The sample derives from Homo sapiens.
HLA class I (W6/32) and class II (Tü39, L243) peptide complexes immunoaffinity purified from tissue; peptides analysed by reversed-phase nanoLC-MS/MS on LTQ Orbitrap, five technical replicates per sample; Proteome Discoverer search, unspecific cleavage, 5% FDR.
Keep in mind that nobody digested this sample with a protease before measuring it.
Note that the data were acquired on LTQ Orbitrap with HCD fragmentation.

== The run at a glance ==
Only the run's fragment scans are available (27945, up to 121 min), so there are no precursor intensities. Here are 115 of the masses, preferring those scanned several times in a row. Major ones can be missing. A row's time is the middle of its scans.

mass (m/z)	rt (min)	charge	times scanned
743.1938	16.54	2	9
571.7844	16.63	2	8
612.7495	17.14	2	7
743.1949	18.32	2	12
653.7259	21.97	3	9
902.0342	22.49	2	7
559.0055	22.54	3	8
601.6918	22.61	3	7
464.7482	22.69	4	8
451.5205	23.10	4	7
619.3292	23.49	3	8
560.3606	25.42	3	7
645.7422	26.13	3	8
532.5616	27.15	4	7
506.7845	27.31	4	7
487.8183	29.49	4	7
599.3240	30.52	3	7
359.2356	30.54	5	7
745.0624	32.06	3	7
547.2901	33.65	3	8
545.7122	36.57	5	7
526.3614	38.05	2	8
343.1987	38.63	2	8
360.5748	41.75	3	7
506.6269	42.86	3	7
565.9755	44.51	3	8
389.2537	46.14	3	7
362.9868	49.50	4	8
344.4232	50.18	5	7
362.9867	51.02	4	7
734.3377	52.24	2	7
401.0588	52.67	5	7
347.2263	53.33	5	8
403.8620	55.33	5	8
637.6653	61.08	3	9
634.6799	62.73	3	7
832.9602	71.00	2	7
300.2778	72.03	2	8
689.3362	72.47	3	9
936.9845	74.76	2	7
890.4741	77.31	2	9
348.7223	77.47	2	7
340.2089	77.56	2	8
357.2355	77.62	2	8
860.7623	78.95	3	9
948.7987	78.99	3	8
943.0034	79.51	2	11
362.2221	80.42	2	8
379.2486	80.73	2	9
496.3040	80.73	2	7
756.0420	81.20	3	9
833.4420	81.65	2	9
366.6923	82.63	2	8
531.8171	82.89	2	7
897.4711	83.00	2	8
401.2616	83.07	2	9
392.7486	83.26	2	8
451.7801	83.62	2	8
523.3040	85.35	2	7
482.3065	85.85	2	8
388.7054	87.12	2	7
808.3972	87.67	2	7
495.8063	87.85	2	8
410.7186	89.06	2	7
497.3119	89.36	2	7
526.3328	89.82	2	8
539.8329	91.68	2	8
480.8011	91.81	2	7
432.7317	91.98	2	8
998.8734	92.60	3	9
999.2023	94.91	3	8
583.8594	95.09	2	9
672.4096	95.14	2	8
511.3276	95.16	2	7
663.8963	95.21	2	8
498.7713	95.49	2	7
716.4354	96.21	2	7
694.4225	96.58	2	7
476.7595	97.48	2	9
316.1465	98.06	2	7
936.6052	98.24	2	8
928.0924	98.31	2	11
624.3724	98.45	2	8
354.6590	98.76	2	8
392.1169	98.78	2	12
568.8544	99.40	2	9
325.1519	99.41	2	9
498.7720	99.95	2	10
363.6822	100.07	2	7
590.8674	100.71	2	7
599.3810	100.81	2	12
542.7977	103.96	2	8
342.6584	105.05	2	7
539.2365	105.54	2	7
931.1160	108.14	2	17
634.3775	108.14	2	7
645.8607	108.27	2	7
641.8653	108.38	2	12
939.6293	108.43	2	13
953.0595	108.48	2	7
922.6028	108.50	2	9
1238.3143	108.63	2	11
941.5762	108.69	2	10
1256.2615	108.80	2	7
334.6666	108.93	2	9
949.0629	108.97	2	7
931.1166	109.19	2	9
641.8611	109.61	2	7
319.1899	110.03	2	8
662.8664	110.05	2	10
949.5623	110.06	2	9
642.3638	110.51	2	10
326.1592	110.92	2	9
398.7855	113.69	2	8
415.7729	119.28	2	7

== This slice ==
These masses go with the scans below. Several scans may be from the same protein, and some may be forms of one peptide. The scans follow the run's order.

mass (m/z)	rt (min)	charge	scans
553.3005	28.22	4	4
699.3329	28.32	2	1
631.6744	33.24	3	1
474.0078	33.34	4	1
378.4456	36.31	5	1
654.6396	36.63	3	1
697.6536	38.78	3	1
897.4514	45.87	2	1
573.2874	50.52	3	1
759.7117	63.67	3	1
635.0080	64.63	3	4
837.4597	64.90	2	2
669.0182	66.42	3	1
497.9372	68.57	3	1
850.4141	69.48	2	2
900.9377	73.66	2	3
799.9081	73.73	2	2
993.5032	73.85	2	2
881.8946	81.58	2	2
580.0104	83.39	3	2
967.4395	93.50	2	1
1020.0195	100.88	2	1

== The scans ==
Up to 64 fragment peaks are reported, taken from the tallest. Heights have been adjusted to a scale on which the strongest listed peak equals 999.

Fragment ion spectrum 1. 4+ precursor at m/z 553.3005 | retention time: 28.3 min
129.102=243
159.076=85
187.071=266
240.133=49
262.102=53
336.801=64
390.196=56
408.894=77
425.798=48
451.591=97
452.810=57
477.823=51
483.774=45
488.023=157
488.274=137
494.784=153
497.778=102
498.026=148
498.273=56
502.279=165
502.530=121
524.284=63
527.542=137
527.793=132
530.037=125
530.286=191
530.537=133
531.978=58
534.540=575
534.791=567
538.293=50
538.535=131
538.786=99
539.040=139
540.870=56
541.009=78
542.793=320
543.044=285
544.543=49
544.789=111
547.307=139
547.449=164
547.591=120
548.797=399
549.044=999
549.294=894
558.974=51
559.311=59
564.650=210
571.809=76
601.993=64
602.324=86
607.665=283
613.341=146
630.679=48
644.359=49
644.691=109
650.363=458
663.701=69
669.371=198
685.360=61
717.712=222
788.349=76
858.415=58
Peak identities: y3 = 262.102; y4 = 390.196; y8 = 858.415; y17^3+ = 685.360; b9^3+ = 408.894; b10^3+ = 451.591; b13^3+ = 564.650; b14^3+ = 607.665; b15^3+ = 650.363; b16^3+ = 669.371; y2-H2O = 187.071; p-H2O^4+ = 548.797; p-NH3^4+ = 549.044; p-NH3^4+ M+1 = 549.294
Peptide candidates:
1. RPPRERRFEKPLEEKGEG: 90%
Source protein: SERPINE1 mRNA-binding protein 1 (SERBP1, Q8NC51)

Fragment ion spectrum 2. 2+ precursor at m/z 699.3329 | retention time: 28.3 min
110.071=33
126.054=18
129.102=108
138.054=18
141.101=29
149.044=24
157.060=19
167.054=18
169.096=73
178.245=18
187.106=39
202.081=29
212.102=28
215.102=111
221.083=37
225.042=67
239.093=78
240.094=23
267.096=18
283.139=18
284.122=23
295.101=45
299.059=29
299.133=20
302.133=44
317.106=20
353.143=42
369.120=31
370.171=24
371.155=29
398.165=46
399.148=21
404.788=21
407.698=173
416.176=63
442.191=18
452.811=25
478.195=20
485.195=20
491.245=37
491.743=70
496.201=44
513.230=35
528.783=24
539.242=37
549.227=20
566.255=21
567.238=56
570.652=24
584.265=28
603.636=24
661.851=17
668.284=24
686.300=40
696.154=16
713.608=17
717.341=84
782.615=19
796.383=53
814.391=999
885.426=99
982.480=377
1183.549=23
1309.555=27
Peak identities: y4 = 491.245; y6 = 717.341; y7 = 814.391; y7^2+ = 407.698; y8 = 885.426; y9 = 982.480; y9^2+ = 491.743; y11 = 1183.549; b2 = 215.102; b3 = 302.133; b4 = 416.176; b5 = 513.230; b6 = 584.265; y1-H2O = 129.102; y7-H2O = 796.383; b3-H2O = 284.122; b4-H2O = 398.165; b4-NH3 = 399.148; b5-NH3 = 496.201; b6-H2O = 566.255; b6-NH3 = 567.238; a2 = 187.106; int(PA-CO) = 141.101; int(PA) = 169.096; int(SN) = 202.081; int(NP) = 212.102; int(NPA) = 283.139; int(SNP) = 299.133; int(DSN) = 317.106; int(SNPA) = 370.171; int(PESQ) = 442.191; int(PPESQ) = 539.242; int(PPESQE) = 668.284
Peptide candidates:
1. VDSNPAPPESQEK: 99%
Source protein: Cytochrome c oxidase copper chaperone (COX17, Q14061)

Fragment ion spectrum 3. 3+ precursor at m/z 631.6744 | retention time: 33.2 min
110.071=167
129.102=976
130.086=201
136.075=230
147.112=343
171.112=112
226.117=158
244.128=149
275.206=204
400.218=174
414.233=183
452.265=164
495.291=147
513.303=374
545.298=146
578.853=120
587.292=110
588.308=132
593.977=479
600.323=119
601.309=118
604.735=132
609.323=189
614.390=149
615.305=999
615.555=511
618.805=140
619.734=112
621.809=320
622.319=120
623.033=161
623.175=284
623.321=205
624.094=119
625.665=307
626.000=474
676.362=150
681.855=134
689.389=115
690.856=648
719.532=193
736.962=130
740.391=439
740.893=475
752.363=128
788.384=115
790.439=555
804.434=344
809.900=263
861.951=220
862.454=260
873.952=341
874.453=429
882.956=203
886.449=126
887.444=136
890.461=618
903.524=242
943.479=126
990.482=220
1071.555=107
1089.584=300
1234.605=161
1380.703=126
Peak identities: y1 = 147.112; y2 = 275.206; y5 = 689.389; y6 = 790.439; y7 = 903.524; y7^2+ = 452.265; y9 = 1089.584; y9^2+ = 545.298; y10^2+ = 609.323; y11 = 1380.703; y11^2+ = 690.856; y12^2+ = 740.391; y14^2+ = 861.951; y15^2+ = 890.461; y15^3+ = 593.977; b2 = 171.112; b4 = 414.233; b5 = 513.303; b6 = 676.362; b9 = 990.482; b14^2+ = 809.900; b15^2+ = 873.952; y1-H2O = 129.102; y1-NH3 = 130.086; y10-H2O^2+ = 600.323; y11-H2O^2+ = 681.855; b5-H2O = 495.291; p-H2O^3+ = 625.665; p-NH3^3+ = 626.000; int(DK) = 244.128; int(GDKV) = 400.218; imm(Y) = 136.075; y12^2+ M+1 = 740.893; y14^2+ M+1 = 862.454; b15^2+ M+1 = 874.453
Peptide candidates:
1. IGDKVYQGEITEREKK: 99%
Source protein: Inter-alpha-trypsin inhibitor heavy chain H5 (ITIH5, Q86UX2)

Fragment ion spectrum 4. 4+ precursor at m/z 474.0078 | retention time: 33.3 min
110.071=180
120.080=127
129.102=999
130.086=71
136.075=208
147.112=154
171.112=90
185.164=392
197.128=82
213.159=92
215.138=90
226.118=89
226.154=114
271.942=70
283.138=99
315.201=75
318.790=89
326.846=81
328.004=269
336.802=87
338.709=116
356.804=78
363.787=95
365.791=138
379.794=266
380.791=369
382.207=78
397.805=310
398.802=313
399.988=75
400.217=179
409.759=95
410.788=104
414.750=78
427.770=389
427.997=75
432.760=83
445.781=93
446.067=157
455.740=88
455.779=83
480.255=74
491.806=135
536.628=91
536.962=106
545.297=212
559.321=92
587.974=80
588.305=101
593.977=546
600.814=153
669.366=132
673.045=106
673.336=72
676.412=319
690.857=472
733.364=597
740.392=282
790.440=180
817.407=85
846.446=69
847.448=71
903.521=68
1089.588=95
Same neutral mass as scan 3, at another charge and at about the same time. Shared peaks include scan 3's y1, y6, y7, y9, y9^2+, y11^2+, y12^2+ and y15^3+.
Peak identities: y1 = 147.112; y6 = 790.440; y7 = 903.521; y9 = 1089.588; y9^2+ = 545.297; y11^2+ = 690.857; y12^2+ = 740.392; y13^3+ = 536.628; y15^3+ = 593.977; b2 = 171.112; y1-H2O = 129.102; y1-NH3 = 130.086; y10-NH3^2+ = 600.814; int(GDKV) = 400.217; imm(Y) = 136.075; y13^3+ M+1 = 536.962
Peptide candidates:
1. IGDKVYQGEITEREKK: 99%
Source protein: Inter-alpha-trypsin inhibitor heavy chain H5 (ITIH5, Q86UX2)

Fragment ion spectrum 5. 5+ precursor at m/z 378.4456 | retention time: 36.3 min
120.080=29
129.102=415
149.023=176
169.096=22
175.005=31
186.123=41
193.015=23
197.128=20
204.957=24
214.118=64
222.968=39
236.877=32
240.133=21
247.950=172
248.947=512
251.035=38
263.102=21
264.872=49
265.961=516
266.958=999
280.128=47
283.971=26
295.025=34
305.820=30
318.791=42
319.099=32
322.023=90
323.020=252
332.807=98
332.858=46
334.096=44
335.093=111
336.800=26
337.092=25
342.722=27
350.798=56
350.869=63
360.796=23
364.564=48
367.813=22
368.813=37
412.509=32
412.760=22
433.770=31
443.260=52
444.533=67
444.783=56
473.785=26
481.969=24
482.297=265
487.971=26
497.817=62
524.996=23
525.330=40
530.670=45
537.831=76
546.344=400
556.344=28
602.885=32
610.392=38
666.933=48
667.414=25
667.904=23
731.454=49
Peak identities: y7^2+ = 497.817; y8^2+ = 546.344; y8^3+ = 364.564; y9^2+ = 610.392; y10^2+ = 666.933; y11^2+ = 731.454; y11^3+ = 487.971; y12^3+ = 530.670; b5 = 556.344; y1-H2O = 129.102; y8-NH3^2+ = 537.831; imm(F) = 120.080
Peptide candidates:
1. IGKKEIKPFKRFLRK: 90%
Source protein: SPARC-related modular calcium-binding protein 2 (SMOC2, Q9H3U7)

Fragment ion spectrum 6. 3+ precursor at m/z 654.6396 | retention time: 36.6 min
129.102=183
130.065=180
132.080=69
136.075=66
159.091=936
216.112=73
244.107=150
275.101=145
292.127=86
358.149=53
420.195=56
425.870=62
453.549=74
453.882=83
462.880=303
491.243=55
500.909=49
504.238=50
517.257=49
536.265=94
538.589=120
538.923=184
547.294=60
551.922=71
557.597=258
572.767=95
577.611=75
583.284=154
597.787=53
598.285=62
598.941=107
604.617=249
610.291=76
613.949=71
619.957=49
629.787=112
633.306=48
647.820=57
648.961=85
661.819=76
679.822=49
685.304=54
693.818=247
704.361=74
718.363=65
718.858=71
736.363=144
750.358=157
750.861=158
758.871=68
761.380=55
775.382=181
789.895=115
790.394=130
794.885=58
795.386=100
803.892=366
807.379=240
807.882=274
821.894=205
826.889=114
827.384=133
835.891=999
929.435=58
Peak identities: y2 = 292.127; b8^2+ = 504.238; b9^2+ = 572.767; b10^2+ = 629.787; b11^2+ = 693.818; b12^2+ = 750.358; b13^2+ = 807.379; b14^2+ = 835.891; b11-NH3^2+ = 685.304; b14-H2O^2+ = 826.889; b14-NH3^2+ = 827.384; p-CH4SO^3+ = 633.306; p-NH3^3+ = 648.961; int(NGW) = 358.149; imm(Y) = 136.075; imm(W) = 159.091; b12^2+ M+1 = 750.861; b13^2+ M+1 = 807.882
Peptide candidates:
1. RPSAYM[Oxidation]REHNQLNGWS: 90%
Source protein: Transmembrane glycoprotein NMB (GPNMB, Q14956)

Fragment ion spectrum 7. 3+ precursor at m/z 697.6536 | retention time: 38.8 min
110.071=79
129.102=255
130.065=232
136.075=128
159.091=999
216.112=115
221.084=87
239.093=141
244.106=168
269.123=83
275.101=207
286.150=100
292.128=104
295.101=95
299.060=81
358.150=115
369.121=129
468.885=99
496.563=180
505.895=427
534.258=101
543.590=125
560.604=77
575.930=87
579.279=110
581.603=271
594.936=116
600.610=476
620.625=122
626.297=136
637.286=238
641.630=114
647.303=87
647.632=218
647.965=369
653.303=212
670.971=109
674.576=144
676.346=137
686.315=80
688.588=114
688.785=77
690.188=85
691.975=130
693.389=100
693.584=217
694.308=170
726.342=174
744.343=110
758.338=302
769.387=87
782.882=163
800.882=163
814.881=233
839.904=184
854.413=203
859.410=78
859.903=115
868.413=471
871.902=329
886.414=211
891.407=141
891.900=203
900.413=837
Relative to scan 6, this peptide measures about 129.04 Da heavier. Shared peaks include scan 6's y2. Moved by the same mass, divided by the ion's charge: that scan's b9^2+ to 637.286 (b10^2+ here), b10^2+ to 694.308 (b11^2+ here), b11^2+ to 758.338 (b12^2+ here), b12^2+ to 814.881 (b13^2+ here), b13^2+ to 871.902 (b14^2+ here).
Peak identities: y2 = 292.128; b2 = 286.150; b10^2+ = 637.286; b11^2+ = 694.308; b12^2+ = 758.338; b13^2+ = 814.881; b14^2+ = 871.902; b15^2+ = 900.413; b2-NH3 = 269.123; b15-H2O^2+ = 891.407; b15-NH3^2+ = 891.900; p-NH3^3+ = 691.975; int(NGW) = 358.150; imm(H) = 110.071; imm(Y) = 136.075; imm(W) = 159.091
Peptide candidates:
1. ERPSAYM[Oxidation]REHNQLNGWS: 90%
Source protein: Transmembrane glycoprotein NMB (GPNMB, Q14956)

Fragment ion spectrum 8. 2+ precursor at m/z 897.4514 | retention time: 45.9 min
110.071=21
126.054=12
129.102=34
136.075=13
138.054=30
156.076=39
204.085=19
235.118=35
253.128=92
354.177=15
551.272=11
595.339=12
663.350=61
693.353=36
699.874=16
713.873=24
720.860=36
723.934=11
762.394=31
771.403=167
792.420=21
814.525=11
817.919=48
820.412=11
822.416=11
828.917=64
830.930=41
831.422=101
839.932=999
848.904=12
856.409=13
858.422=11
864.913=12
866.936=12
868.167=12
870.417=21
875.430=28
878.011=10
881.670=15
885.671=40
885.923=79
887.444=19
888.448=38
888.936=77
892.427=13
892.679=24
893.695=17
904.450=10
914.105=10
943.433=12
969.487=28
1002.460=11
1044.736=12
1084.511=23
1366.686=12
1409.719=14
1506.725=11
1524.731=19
Peak identities: y1 = 156.076; y2 = 253.128; y3 = 354.177; y6 = 693.353; y7 = 792.420; y14^2+ = 839.932; b8 = 1002.460; b9^2+ = 551.272; b12^2+ = 720.860; y2-H2O = 235.118; y14-H2O^2+ = 830.930; y14-NH3^2+ = 831.422; b7-NH3 = 856.409; b13-NH3 = 1524.731; p-H2O^2+ = 888.448; p-NH3^2+ = 888.936; int(PANRR) = 595.339; imm(H) = 110.071; imm(Y) = 136.075
Peptide candidates:
1. DPANRRYEVPLETPH: 99%
Source protein: Lysosomal alpha-glucosidase (GAA, P10253)

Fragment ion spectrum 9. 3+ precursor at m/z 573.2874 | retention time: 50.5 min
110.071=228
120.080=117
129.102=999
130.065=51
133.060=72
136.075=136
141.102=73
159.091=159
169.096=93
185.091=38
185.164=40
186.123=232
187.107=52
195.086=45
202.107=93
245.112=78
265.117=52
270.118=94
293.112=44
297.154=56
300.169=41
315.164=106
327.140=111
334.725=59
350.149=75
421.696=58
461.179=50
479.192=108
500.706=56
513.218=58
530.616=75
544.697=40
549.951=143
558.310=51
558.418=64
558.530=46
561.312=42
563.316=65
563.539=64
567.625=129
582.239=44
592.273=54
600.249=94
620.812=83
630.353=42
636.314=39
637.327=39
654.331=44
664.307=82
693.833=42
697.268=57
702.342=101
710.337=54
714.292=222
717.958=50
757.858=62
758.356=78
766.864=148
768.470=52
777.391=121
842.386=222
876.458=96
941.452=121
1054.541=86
Peak identities: y1 = 133.060; y2 = 270.118; y3 = 327.140; y4 = 513.218; y5 = 600.249; y6 = 714.292; y7 = 842.386; y7^2+ = 421.696; y8 = 941.452; y9 = 1054.541; y10^2+ = 620.812; y11^2+ = 702.342; y12^2+ = 766.864; b2 = 186.123; b3 = 315.164; b5 = 664.307; b6 = 777.391; b7 = 876.458; y5-H2O = 582.239; y6-NH3 = 697.268; y11-NH3^2+ = 693.833; y12-H2O^2+ = 757.858; y12-NH3^2+ = 758.356; b2-NH3 = 169.096; b3-H2O = 297.154; a5 = 636.314; int(GH) = 195.086; int(EY-CO) = 265.117; int(EY) = 293.112; int(WL) = 300.169; int(YW) = 350.149; int(EYW-H2O) = 461.179; int(EYW) = 479.192; int(EYWL) = 592.273; imm(H) = 110.071; imm(Y) = 136.075; imm(W) = 159.091
Peptide candidates:
1. GKEYWLVKNSWGHN: 99%
Source protein: Cathepsin S (CTSS, P25774)

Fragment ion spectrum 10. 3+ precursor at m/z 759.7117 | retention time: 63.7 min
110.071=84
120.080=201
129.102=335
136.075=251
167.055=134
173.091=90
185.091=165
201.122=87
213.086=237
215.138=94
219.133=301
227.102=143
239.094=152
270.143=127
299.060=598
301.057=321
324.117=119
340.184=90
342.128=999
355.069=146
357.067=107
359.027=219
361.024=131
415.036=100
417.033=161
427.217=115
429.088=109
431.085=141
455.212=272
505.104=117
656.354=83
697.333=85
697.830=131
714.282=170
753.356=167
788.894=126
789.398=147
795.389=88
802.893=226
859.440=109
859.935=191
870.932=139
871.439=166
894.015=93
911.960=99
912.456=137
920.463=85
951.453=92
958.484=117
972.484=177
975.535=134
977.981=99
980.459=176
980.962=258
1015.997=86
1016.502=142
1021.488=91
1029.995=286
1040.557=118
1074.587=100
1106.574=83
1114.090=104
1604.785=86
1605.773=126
Peak identities: y2 = 219.133; y10 = 1074.587; y16^2+ = 911.960; b2 = 213.086; b3 = 342.128; b4 = 455.212; b7 = 795.389; b17^2+ = 980.459; b18^2+ = 1029.995; y2-H2O = 201.122; b3-H2O = 324.117; b18-NH3^2+ = 1021.488; a2 = 185.091; a4 = 427.217; int(PEL) = 340.184; imm(F) = 120.080; y16^2+ M+1 = 912.456; b17^2+ M+1 = 980.962
Peptide candidates:
1. DPELPDKNM[Oxidation]FTINRNTGVIS: 90%
Source protein: Cadherin-1 (CDH1, P12830)

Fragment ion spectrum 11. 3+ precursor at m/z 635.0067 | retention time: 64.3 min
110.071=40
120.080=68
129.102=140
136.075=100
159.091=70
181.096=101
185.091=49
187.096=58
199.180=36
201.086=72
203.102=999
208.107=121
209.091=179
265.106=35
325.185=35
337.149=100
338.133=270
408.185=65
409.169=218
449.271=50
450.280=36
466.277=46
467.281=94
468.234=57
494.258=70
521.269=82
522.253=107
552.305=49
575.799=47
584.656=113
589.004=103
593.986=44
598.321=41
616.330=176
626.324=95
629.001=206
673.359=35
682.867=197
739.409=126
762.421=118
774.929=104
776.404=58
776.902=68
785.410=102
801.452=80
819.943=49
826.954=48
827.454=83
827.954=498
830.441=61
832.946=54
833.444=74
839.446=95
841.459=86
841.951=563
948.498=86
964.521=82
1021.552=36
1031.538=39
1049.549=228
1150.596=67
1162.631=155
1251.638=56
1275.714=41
Peak identities: b10 = 1021.552; b11 = 1150.596; b11^2+ = 575.799; b12 = 1251.638; b12^2+ = 626.324; b13^2+ = 682.867; b14^2+ = 739.409; imm(H) = 110.071
Peptide candidates:
1. AVTTPEHATLETILRHN: 45%
Source protein: Zinc finger and BTB domain-containing protein 40 (ZBTB40, Q9NUA8), if the peptide is right

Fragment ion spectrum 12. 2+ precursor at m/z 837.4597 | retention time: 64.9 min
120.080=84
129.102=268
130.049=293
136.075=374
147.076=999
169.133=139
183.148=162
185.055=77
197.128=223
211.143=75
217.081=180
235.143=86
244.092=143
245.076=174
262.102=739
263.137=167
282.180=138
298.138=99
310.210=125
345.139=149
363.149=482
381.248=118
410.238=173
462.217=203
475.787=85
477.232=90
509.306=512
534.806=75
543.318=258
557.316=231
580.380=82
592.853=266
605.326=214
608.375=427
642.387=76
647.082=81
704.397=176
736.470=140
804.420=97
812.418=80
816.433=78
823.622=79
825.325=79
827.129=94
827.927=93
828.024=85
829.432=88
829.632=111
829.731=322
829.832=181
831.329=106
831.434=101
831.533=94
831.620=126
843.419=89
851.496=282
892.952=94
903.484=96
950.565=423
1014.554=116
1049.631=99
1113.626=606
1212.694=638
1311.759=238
Peak identities: y1 = 147.076; y2 = 262.102; y3 = 363.149; y4 = 462.217; b2 = 197.128; b3 = 310.210; b4 = 381.248; b5 = 509.306; b6 = 608.375; b7 = 736.470; b8 = 851.496; b9 = 950.565; b9^2+ = 475.787; b10 = 1113.626; b10^2+ = 557.316; b11 = 1212.694; b12 = 1311.759; y1-NH3 = 130.049; y2-H2O = 244.092; y2-NH3 = 245.076; y3-H2O = 345.139; a2 = 169.133; a6 = 580.380; int(PI-CO) = 183.148; int(PI) = 211.143; int(TD) = 217.081; int(VY-CO) = 235.143; int(VY) = 263.137; int(PIA) = 282.180; int(PIAQ) = 410.238; int(DVYV) = 477.232; imm(Y) = 136.075
Peptide candidates:
1. VPIAQVKDVYVVTDQ: 99%
Source protein: Transmembrane glycoprotein NMB (GPNMB, Q14956)

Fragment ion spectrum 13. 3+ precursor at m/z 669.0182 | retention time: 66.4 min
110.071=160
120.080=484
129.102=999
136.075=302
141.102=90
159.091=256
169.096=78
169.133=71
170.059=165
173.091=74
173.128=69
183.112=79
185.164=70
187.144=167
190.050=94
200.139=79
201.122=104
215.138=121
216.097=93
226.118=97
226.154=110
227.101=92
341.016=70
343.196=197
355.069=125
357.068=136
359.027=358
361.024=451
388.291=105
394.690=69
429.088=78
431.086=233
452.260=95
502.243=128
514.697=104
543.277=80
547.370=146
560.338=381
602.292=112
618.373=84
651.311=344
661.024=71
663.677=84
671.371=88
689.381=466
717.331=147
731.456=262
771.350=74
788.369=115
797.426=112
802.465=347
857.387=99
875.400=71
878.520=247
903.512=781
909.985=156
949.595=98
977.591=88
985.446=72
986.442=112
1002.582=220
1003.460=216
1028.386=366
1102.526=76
Peak identities: y3 = 388.291; y5 = 560.338; y6 = 689.381; y7 = 802.465; y8 = 903.512; y8^2+ = 452.260; y9 = 1002.582; y15^2+ = 797.426; y17^2+ = 909.985; b6 = 717.331; b7 = 788.369; b8 = 875.400; b9 = 1003.460; b10 = 1102.526; y1-H2O = 129.102; y6-H2O = 671.371; b7-NH3 = 771.350; b8-H2O = 857.387; b9-H2O = 985.446; b9-NH3 = 986.442; int(PQGTFA) = 602.292; imm(F) = 120.080; imm(W) = 159.091
Peptide candidates:
1. WPQGTFASQVTLEGDKLK: 99%
Source protein: Electron transfer flavoprotein subunit beta (ETFB, P38117)

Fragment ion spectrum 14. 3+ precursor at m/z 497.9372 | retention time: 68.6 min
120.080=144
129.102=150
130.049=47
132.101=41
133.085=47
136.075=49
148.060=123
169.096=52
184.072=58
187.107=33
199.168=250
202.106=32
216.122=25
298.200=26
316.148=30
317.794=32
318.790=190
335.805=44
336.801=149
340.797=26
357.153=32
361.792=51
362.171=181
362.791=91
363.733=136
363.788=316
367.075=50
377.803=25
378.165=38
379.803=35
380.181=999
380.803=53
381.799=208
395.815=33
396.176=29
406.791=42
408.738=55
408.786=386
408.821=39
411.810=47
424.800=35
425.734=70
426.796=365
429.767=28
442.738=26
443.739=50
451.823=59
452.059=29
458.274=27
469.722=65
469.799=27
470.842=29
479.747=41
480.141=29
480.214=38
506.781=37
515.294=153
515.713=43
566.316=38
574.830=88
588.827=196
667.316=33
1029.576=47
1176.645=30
Peak identities: y1 = 148.060; y3 = 316.148; b8^2+ = 458.274; b9 = 1029.576; b9^2+ = 515.294; b10 = 1176.645; b10^2+ = 588.827; y1-H2O = 130.049; b2-NH3 = 169.096; b3-H2O^2+ = 120.080; b9-NH3^2+ = 506.781
Peptide candidates:
1. KGAFRIEINFPAE: 90%
Source protein: Ubiquitin-conjugating enzyme E2 L3 (UBE2L3, P68036) (or a close relative)

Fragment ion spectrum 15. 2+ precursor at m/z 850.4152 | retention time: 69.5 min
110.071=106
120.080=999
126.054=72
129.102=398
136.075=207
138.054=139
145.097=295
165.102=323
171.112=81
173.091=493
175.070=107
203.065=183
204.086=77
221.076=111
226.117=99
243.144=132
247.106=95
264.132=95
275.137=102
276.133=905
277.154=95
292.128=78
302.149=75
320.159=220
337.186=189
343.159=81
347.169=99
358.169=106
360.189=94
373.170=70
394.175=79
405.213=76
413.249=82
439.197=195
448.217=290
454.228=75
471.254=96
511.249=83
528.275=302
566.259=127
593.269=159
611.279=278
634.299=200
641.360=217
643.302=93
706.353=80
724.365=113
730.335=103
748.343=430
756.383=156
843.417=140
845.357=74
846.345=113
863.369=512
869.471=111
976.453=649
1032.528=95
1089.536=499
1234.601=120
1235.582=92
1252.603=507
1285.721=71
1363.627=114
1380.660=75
Peak identities: y2 = 221.076; y6 = 634.299; y7 = 748.343; y8 = 863.369; y9 = 976.453; y10 = 1089.536; y11 = 1252.603; y12 = 1380.660; b2 = 173.091; b3 = 320.159; b4 = 448.217; b5 = 611.279; b6 = 724.365; y2-H2O = 203.065; y7-H2O = 730.335; y8-H2O = 845.357; y8-NH3 = 846.345; y11-NH3 = 1235.582; y12-NH3 = 1363.627; b3-H2O = 302.149; b5-H2O = 593.269; b6-H2O = 706.353; b11-NH3 = 1234.601; a2 = 145.097; int(GI) = 171.112; int(NK) = 243.144; int(QY-CO) = 264.132; int(FQ) = 276.133; int(YI) = 277.154; int(QY) = 292.128; int(IDN) = 343.159; int(AFQ) = 347.169; int(DNK) = 358.169; int(GIDS) = 373.170; int(QYI) = 405.213; int(NKGI) = 413.249; int(FQY) = 439.197; int(IDNK) = 471.254; imm(F) = 120.080; imm(Y) = 136.075
Peptide candidates:
1. TAFQYIIDNKGIDSD: 99%
Source protein: Cathepsin S (CTSS, P25774)

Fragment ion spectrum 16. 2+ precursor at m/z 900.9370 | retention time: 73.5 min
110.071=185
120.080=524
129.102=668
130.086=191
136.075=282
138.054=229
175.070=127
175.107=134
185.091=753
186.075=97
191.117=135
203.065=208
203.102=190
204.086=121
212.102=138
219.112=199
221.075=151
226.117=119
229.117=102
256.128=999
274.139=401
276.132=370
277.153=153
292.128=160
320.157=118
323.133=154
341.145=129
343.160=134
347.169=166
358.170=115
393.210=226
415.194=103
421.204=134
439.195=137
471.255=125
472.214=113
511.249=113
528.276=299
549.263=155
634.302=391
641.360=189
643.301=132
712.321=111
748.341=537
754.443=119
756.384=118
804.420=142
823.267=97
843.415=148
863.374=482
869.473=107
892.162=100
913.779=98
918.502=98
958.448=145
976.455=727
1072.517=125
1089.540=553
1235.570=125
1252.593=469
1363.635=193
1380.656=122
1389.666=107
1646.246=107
Relative to scan 15, the neutral mass is about 101.04 Da heavier. The peaks in common include scan 15's y2, y6, y7, y8, y9, y10, y11 and y12. Shifted by that mass: that scan's b2 to 274.139 (b3 here), b3 to 421.204 (b4 here), b4 to 549.263 (b5 here), b5 to 712.321 (b6 here).
Peak identities: y2 = 221.075; y6 = 634.302; y7 = 748.341; y8 = 863.374; y9 = 976.455; y10 = 1089.540; y11 = 1252.593; y12 = 1380.656; b2 = 203.102; b3 = 274.139; b4 = 421.204; b5 = 549.263; b6 = 712.321; y2-H2O = 203.065; y9-H2O = 958.448; y10-NH3 = 1072.517; y11-NH3 = 1235.570; y12-NH3 = 1363.635; b2-H2O = 185.091; b3-H2O = 256.128; a2 = 175.107; a4 = 393.210; int(AF-CO) = 191.117; int(AF) = 219.112; int(ID) = 229.117; int(FQ) = 276.132; int(YI) = 277.153; int(QY) = 292.128; int(TAF) = 320.157; int(IDN) = 343.160; int(AFQ) = 347.169; int(DNK) = 358.170; int(DNKG) = 415.194; int(FQY) = 439.195; int(IDNK) = 471.255; imm(F) = 120.080; imm(Y) = 136.075
Peptide candidates:
1. TTAFQYIIDNKGIDSD: 99%
Source protein: Cathepsin S (CTSS, P25774)

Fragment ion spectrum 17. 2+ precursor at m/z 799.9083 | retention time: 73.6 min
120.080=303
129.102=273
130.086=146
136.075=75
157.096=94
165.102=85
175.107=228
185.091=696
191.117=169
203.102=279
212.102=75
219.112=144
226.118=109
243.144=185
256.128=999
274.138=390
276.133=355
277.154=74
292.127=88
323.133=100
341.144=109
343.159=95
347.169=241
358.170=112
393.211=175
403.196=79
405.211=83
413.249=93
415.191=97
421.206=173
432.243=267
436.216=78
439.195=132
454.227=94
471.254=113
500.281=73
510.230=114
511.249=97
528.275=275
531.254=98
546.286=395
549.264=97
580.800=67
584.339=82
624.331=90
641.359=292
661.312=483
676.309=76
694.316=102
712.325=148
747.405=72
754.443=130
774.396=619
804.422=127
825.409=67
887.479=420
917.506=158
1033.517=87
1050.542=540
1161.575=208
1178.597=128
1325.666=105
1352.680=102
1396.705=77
Relative to scan 16, the neutral mass is about 202.06 Da lighter. Recurring here: that scan's b2, b3, b4, b5 and b6. Moved by the same mass: scan 16's y6 to 432.243 (y4 here), y7 to 546.286 (y5 here), y8 to 661.312 (y6 here), y9 to 774.396 (y7 here), y10 to 887.479 (y8 here).
Peak identities: y4 = 432.243; y5 = 546.286; y6 = 661.312; y7 = 774.396; y8 = 887.479; y9 = 1050.542; y10 = 1178.597; y11 = 1325.666; y12 = 1396.705; b2 = 203.102; b3 = 274.138; b4 = 421.206; b5 = 549.264; b6 = 712.325; b7 = 825.409; b12 = 1352.680; y5-H2O = 528.275; y9-NH3 = 1033.517; y10-NH3 = 1161.575; y10-H2O^2+ = 580.800; b2-H2O = 185.091; b3-H2O = 256.128; b4-H2O = 403.196; b5-H2O = 531.254; b6-H2O = 694.316; a2 = 175.107; a4 = 393.211; int(AF-CO) = 191.117; int(AF) = 219.112; int(NK) = 243.144; int(FQ) = 276.133; int(YI) = 277.154; int(QY) = 292.127; int(IDN) = 343.159; int(AFQ) = 347.169; int(DNK) = 358.170; int(QYI) = 405.211; int(NKGI) = 413.249; int(DNKG) = 415.191; int(FQY) = 439.195; int(IDNK) = 471.254; int(AFQY) = 510.230; imm(F) = 120.080; imm(Y) = 136.075
Peptide candidates:
1. TTAFQYIIDNKGID: 99%
Source protein: Cathepsin S (CTSS, P25774)

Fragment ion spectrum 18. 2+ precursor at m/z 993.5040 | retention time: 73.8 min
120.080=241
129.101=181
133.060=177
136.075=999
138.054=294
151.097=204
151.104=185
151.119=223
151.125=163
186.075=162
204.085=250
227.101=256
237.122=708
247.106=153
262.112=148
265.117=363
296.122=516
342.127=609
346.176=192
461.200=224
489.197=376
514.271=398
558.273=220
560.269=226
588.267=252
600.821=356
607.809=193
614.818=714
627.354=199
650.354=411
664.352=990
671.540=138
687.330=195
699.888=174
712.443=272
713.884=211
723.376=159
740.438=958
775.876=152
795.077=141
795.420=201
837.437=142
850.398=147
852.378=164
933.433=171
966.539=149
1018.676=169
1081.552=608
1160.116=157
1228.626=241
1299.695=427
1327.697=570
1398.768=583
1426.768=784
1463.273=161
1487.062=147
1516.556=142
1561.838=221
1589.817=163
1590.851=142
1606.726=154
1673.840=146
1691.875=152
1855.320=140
Peak identities: y1 = 133.060; y2 = 296.122; b4 = 514.271; b5 = 627.354; b6 = 740.438; b8 = 966.539; b9 = 1081.552; b10 = 1228.626; b10^2+ = 614.818; b11 = 1327.697; b11^2+ = 664.352; b12 = 1426.768; b12^2+ = 713.884; b13 = 1589.817; b13^2+ = 795.420; b14-NH3 = 1673.840; a6 = 712.443; a11 = 1299.695; a12 = 1398.768; a13 = 1561.838; int(PE) = 227.101; int(YT-CO) = 237.122; int(YT-H2O) = 247.106; int(YT) = 265.117; int(PED) = 342.127; int(PEDF) = 489.197; int(PEDFV) = 588.267; int(PEDFVV) = 687.330; imm(F) = 120.080; imm(Y) = 136.075
Peptide candidates:
1. RNKDLLPEDFVVYTYN: 99%
Source protein: Disintegrin and metalloproteinase domain-containing protein 9 (ADAM9, Q13443)

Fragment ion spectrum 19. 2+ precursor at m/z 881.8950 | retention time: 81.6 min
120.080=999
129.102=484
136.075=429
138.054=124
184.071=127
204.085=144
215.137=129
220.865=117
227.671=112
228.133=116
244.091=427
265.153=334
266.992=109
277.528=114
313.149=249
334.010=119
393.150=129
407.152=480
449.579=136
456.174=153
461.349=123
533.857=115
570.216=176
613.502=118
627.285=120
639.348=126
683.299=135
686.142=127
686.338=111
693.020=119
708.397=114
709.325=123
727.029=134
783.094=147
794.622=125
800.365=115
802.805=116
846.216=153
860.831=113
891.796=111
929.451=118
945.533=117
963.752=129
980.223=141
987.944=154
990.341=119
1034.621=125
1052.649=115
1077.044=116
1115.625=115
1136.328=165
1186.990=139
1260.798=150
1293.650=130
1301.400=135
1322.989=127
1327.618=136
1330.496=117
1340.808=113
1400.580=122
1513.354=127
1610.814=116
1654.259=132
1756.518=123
Peak identities: y2 = 265.153; b2 = 244.091; b3 = 407.152; b4 = 570.216; b5 = 683.299; int(EYY) = 456.174; imm(F) = 120.080; imm(Y) = 136.075
Peptide candidates:
1. NEYYIADASEDQVFV: 90%
Source protein: Sortilin-related receptor (SORL1, Q92673)

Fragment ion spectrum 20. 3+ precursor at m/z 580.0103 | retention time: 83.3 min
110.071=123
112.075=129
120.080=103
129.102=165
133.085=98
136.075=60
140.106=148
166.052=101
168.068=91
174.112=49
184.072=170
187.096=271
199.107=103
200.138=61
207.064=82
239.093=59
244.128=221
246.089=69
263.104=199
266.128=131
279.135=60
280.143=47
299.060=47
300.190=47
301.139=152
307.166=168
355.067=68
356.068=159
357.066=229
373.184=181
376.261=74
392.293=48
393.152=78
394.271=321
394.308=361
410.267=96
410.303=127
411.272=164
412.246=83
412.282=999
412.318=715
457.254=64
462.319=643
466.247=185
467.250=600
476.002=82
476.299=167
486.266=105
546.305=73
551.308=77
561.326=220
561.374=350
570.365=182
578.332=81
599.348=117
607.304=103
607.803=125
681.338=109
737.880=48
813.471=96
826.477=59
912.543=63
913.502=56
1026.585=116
Peak identities: y2 = 244.128; y4 = 486.266; y5 = 599.348; y7 = 826.477; b6 = 813.471; b7 = 912.543; b8 = 1026.585; b4-H2O = 462.319; b9-H2O^2+ = 561.326; imm(F) = 120.080
Peptide candidates:
1. LPLRFWVNILKNPQ: 90%
Source protein: Plexin-C1 (PLXNC1, O60486) (or a close relative)

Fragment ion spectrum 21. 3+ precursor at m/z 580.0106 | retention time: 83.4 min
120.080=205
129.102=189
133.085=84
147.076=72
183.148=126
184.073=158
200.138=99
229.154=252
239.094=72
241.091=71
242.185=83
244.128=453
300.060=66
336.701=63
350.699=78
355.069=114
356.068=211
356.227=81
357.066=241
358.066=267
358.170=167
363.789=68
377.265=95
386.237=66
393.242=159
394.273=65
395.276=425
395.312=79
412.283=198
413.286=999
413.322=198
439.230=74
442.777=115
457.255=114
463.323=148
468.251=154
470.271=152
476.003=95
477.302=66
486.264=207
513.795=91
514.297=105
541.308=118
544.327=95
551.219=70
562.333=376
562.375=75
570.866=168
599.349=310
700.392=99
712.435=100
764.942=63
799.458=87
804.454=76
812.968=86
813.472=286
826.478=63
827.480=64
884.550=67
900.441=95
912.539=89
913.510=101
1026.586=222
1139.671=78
Same precursor as scan 20 and at about the same time. The peaks in common include scan 20's b6, b7, b8, y2, y4, y5 and y7.
Peak identities: y1 = 147.076; y2 = 244.128; y3 = 358.170; y4 = 486.264; y5 = 599.349; y6 = 712.435; y7 = 826.478; y13^2+ = 812.968; b6 = 813.472; b7 = 912.539; b8 = 1026.586; b8^2+ = 513.795; b9 = 1139.671; y13-NH3^2+ = 804.454; a2 = 183.148; a7 = 884.550; int(LKN) = 356.227; int(PLRFW) = 700.392; int(PLRFWV) = 799.458; imm(F) = 120.080; b8^2+ M+1 = 514.297; y7 M+1 = 827.480
Peptide candidates:
1. LPLRFWVNILKNPQ: 99%
Source protein: Plexin-C1 (PLXNC1, O60486) (or a close relative)

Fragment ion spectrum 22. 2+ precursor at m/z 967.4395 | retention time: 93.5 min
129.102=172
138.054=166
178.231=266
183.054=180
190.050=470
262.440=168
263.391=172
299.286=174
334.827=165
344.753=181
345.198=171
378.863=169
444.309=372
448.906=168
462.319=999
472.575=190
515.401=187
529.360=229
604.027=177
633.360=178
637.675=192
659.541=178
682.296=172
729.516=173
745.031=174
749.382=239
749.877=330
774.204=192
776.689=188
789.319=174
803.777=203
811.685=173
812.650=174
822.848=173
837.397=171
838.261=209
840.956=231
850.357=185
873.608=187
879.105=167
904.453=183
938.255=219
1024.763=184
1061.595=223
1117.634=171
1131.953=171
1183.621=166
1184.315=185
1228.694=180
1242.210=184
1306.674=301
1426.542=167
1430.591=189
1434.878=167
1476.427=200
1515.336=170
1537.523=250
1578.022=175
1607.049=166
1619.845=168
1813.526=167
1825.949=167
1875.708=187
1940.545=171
Peak identities: none made
Peptide candidates: unassigned

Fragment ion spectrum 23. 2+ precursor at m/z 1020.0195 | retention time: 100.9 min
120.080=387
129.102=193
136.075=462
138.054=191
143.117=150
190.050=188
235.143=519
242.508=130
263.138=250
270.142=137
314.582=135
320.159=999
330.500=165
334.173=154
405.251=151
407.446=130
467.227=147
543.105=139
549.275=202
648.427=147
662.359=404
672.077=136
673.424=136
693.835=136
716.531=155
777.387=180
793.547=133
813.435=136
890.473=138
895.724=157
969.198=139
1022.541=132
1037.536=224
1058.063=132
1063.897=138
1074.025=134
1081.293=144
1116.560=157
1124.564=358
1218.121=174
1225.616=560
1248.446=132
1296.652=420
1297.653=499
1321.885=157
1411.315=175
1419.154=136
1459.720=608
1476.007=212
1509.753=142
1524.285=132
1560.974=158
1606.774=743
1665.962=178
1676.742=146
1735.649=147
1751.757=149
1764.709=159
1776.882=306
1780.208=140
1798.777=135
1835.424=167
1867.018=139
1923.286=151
Peak identities: y4 = 549.275; y5 = 662.359; y6 = 777.387; y7 = 890.473; y8 = 1037.536; y9 = 1124.564; y10 = 1225.616; y11 = 1296.652; y12 = 1459.720; y13 = 1606.774; y15 = 1776.882; b2 = 263.138; b3 = 320.159; a2 = 235.143; int(YGI) = 334.173; imm(F) = 120.080; imm(Y) = 136.075; y11 M+1 = 1297.653
Peptide candidates:
1. VYGIFYATSFLDLYRNP: 99%
Source protein: Sortilin-related receptor (SORL1, Q92673)

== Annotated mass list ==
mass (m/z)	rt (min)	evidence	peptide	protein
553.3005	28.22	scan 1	RPPRERRFEKPLEEKGEG	SERBP1
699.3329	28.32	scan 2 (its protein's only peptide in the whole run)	VDSNPAPPESQEK	COX17 (rests on one peptide)
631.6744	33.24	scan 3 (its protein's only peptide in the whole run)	IGDKVYQGEITEREKK	ITIH5 (rests on one peptide)
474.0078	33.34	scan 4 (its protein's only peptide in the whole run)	IGDKVYQGEITEREKK	ITIH5 (rests on one peptide)
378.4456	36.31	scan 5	IGKKEIKPFKRFLRK	SMOC2
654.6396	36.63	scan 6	RPSAYM[Oxidation]REHNQLNGWS	GPNMB
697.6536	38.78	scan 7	ERPSAYM[Oxidation]REHNQLNGWS	GPNMB
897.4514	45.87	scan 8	DPANRRYEVPLETPH	GAA
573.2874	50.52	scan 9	GKEYWLVKNSWGHN	CTSS
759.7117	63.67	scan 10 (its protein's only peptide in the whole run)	DPELPDKNM[Oxidation]FTINRNTGVIS	CDH1 (rests on one peptide)
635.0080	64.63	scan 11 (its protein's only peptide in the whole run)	AVTTPEHATLETILRHN (only a guess)	ZBTB40, if the peptide is right (rests on one peptide)
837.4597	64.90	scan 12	VPIAQVKDVYVVTDQ	GPNMB
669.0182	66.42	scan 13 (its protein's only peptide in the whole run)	WPQGTFASQVTLEGDKLK	ETFB (rests on one peptide)
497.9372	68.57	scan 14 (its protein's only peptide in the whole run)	KGAFRIEINFPAE	UBE2L3 (or a close relative) (rests on one peptide)
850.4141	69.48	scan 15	TAFQYIIDNKGIDSD	CTSS
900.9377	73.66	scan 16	TTAFQYIIDNKGIDSD	CTSS
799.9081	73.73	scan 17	TTAFQYIIDNKGID	CTSS
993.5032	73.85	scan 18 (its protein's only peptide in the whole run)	RNKDLLPEDFVVYTYN	ADAM9 (rests on one peptide)
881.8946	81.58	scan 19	NEYYIADASEDQVFV	SORL1
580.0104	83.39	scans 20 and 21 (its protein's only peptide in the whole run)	LPLRFWVNILKNPQ	PLXNC1 (or a close relative) (rests on one peptide)
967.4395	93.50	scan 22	no label	-
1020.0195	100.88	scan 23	VYGIFYATSFLDLYRNP	SORL1

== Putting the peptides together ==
- Scans 6, 7 and 12: 3 peptides of Transmembrane glycoprotein NMB (GPNMB, Q14956). These scans cover residues 32-48 and 221-235 of its 572 residues.
- Scans 9, 15, 16 and 17: 4 peptides of Cathepsin S (CTSS, P25774). These scans cover residues 186-201 and 290-303 of its 331 residues.
- Scans 19 and 23: 2 peptides of Sortilin-related receptor (SORL1, Q92673). These scans cover residues 347-361 and 1869-1885 of its 2214 residues.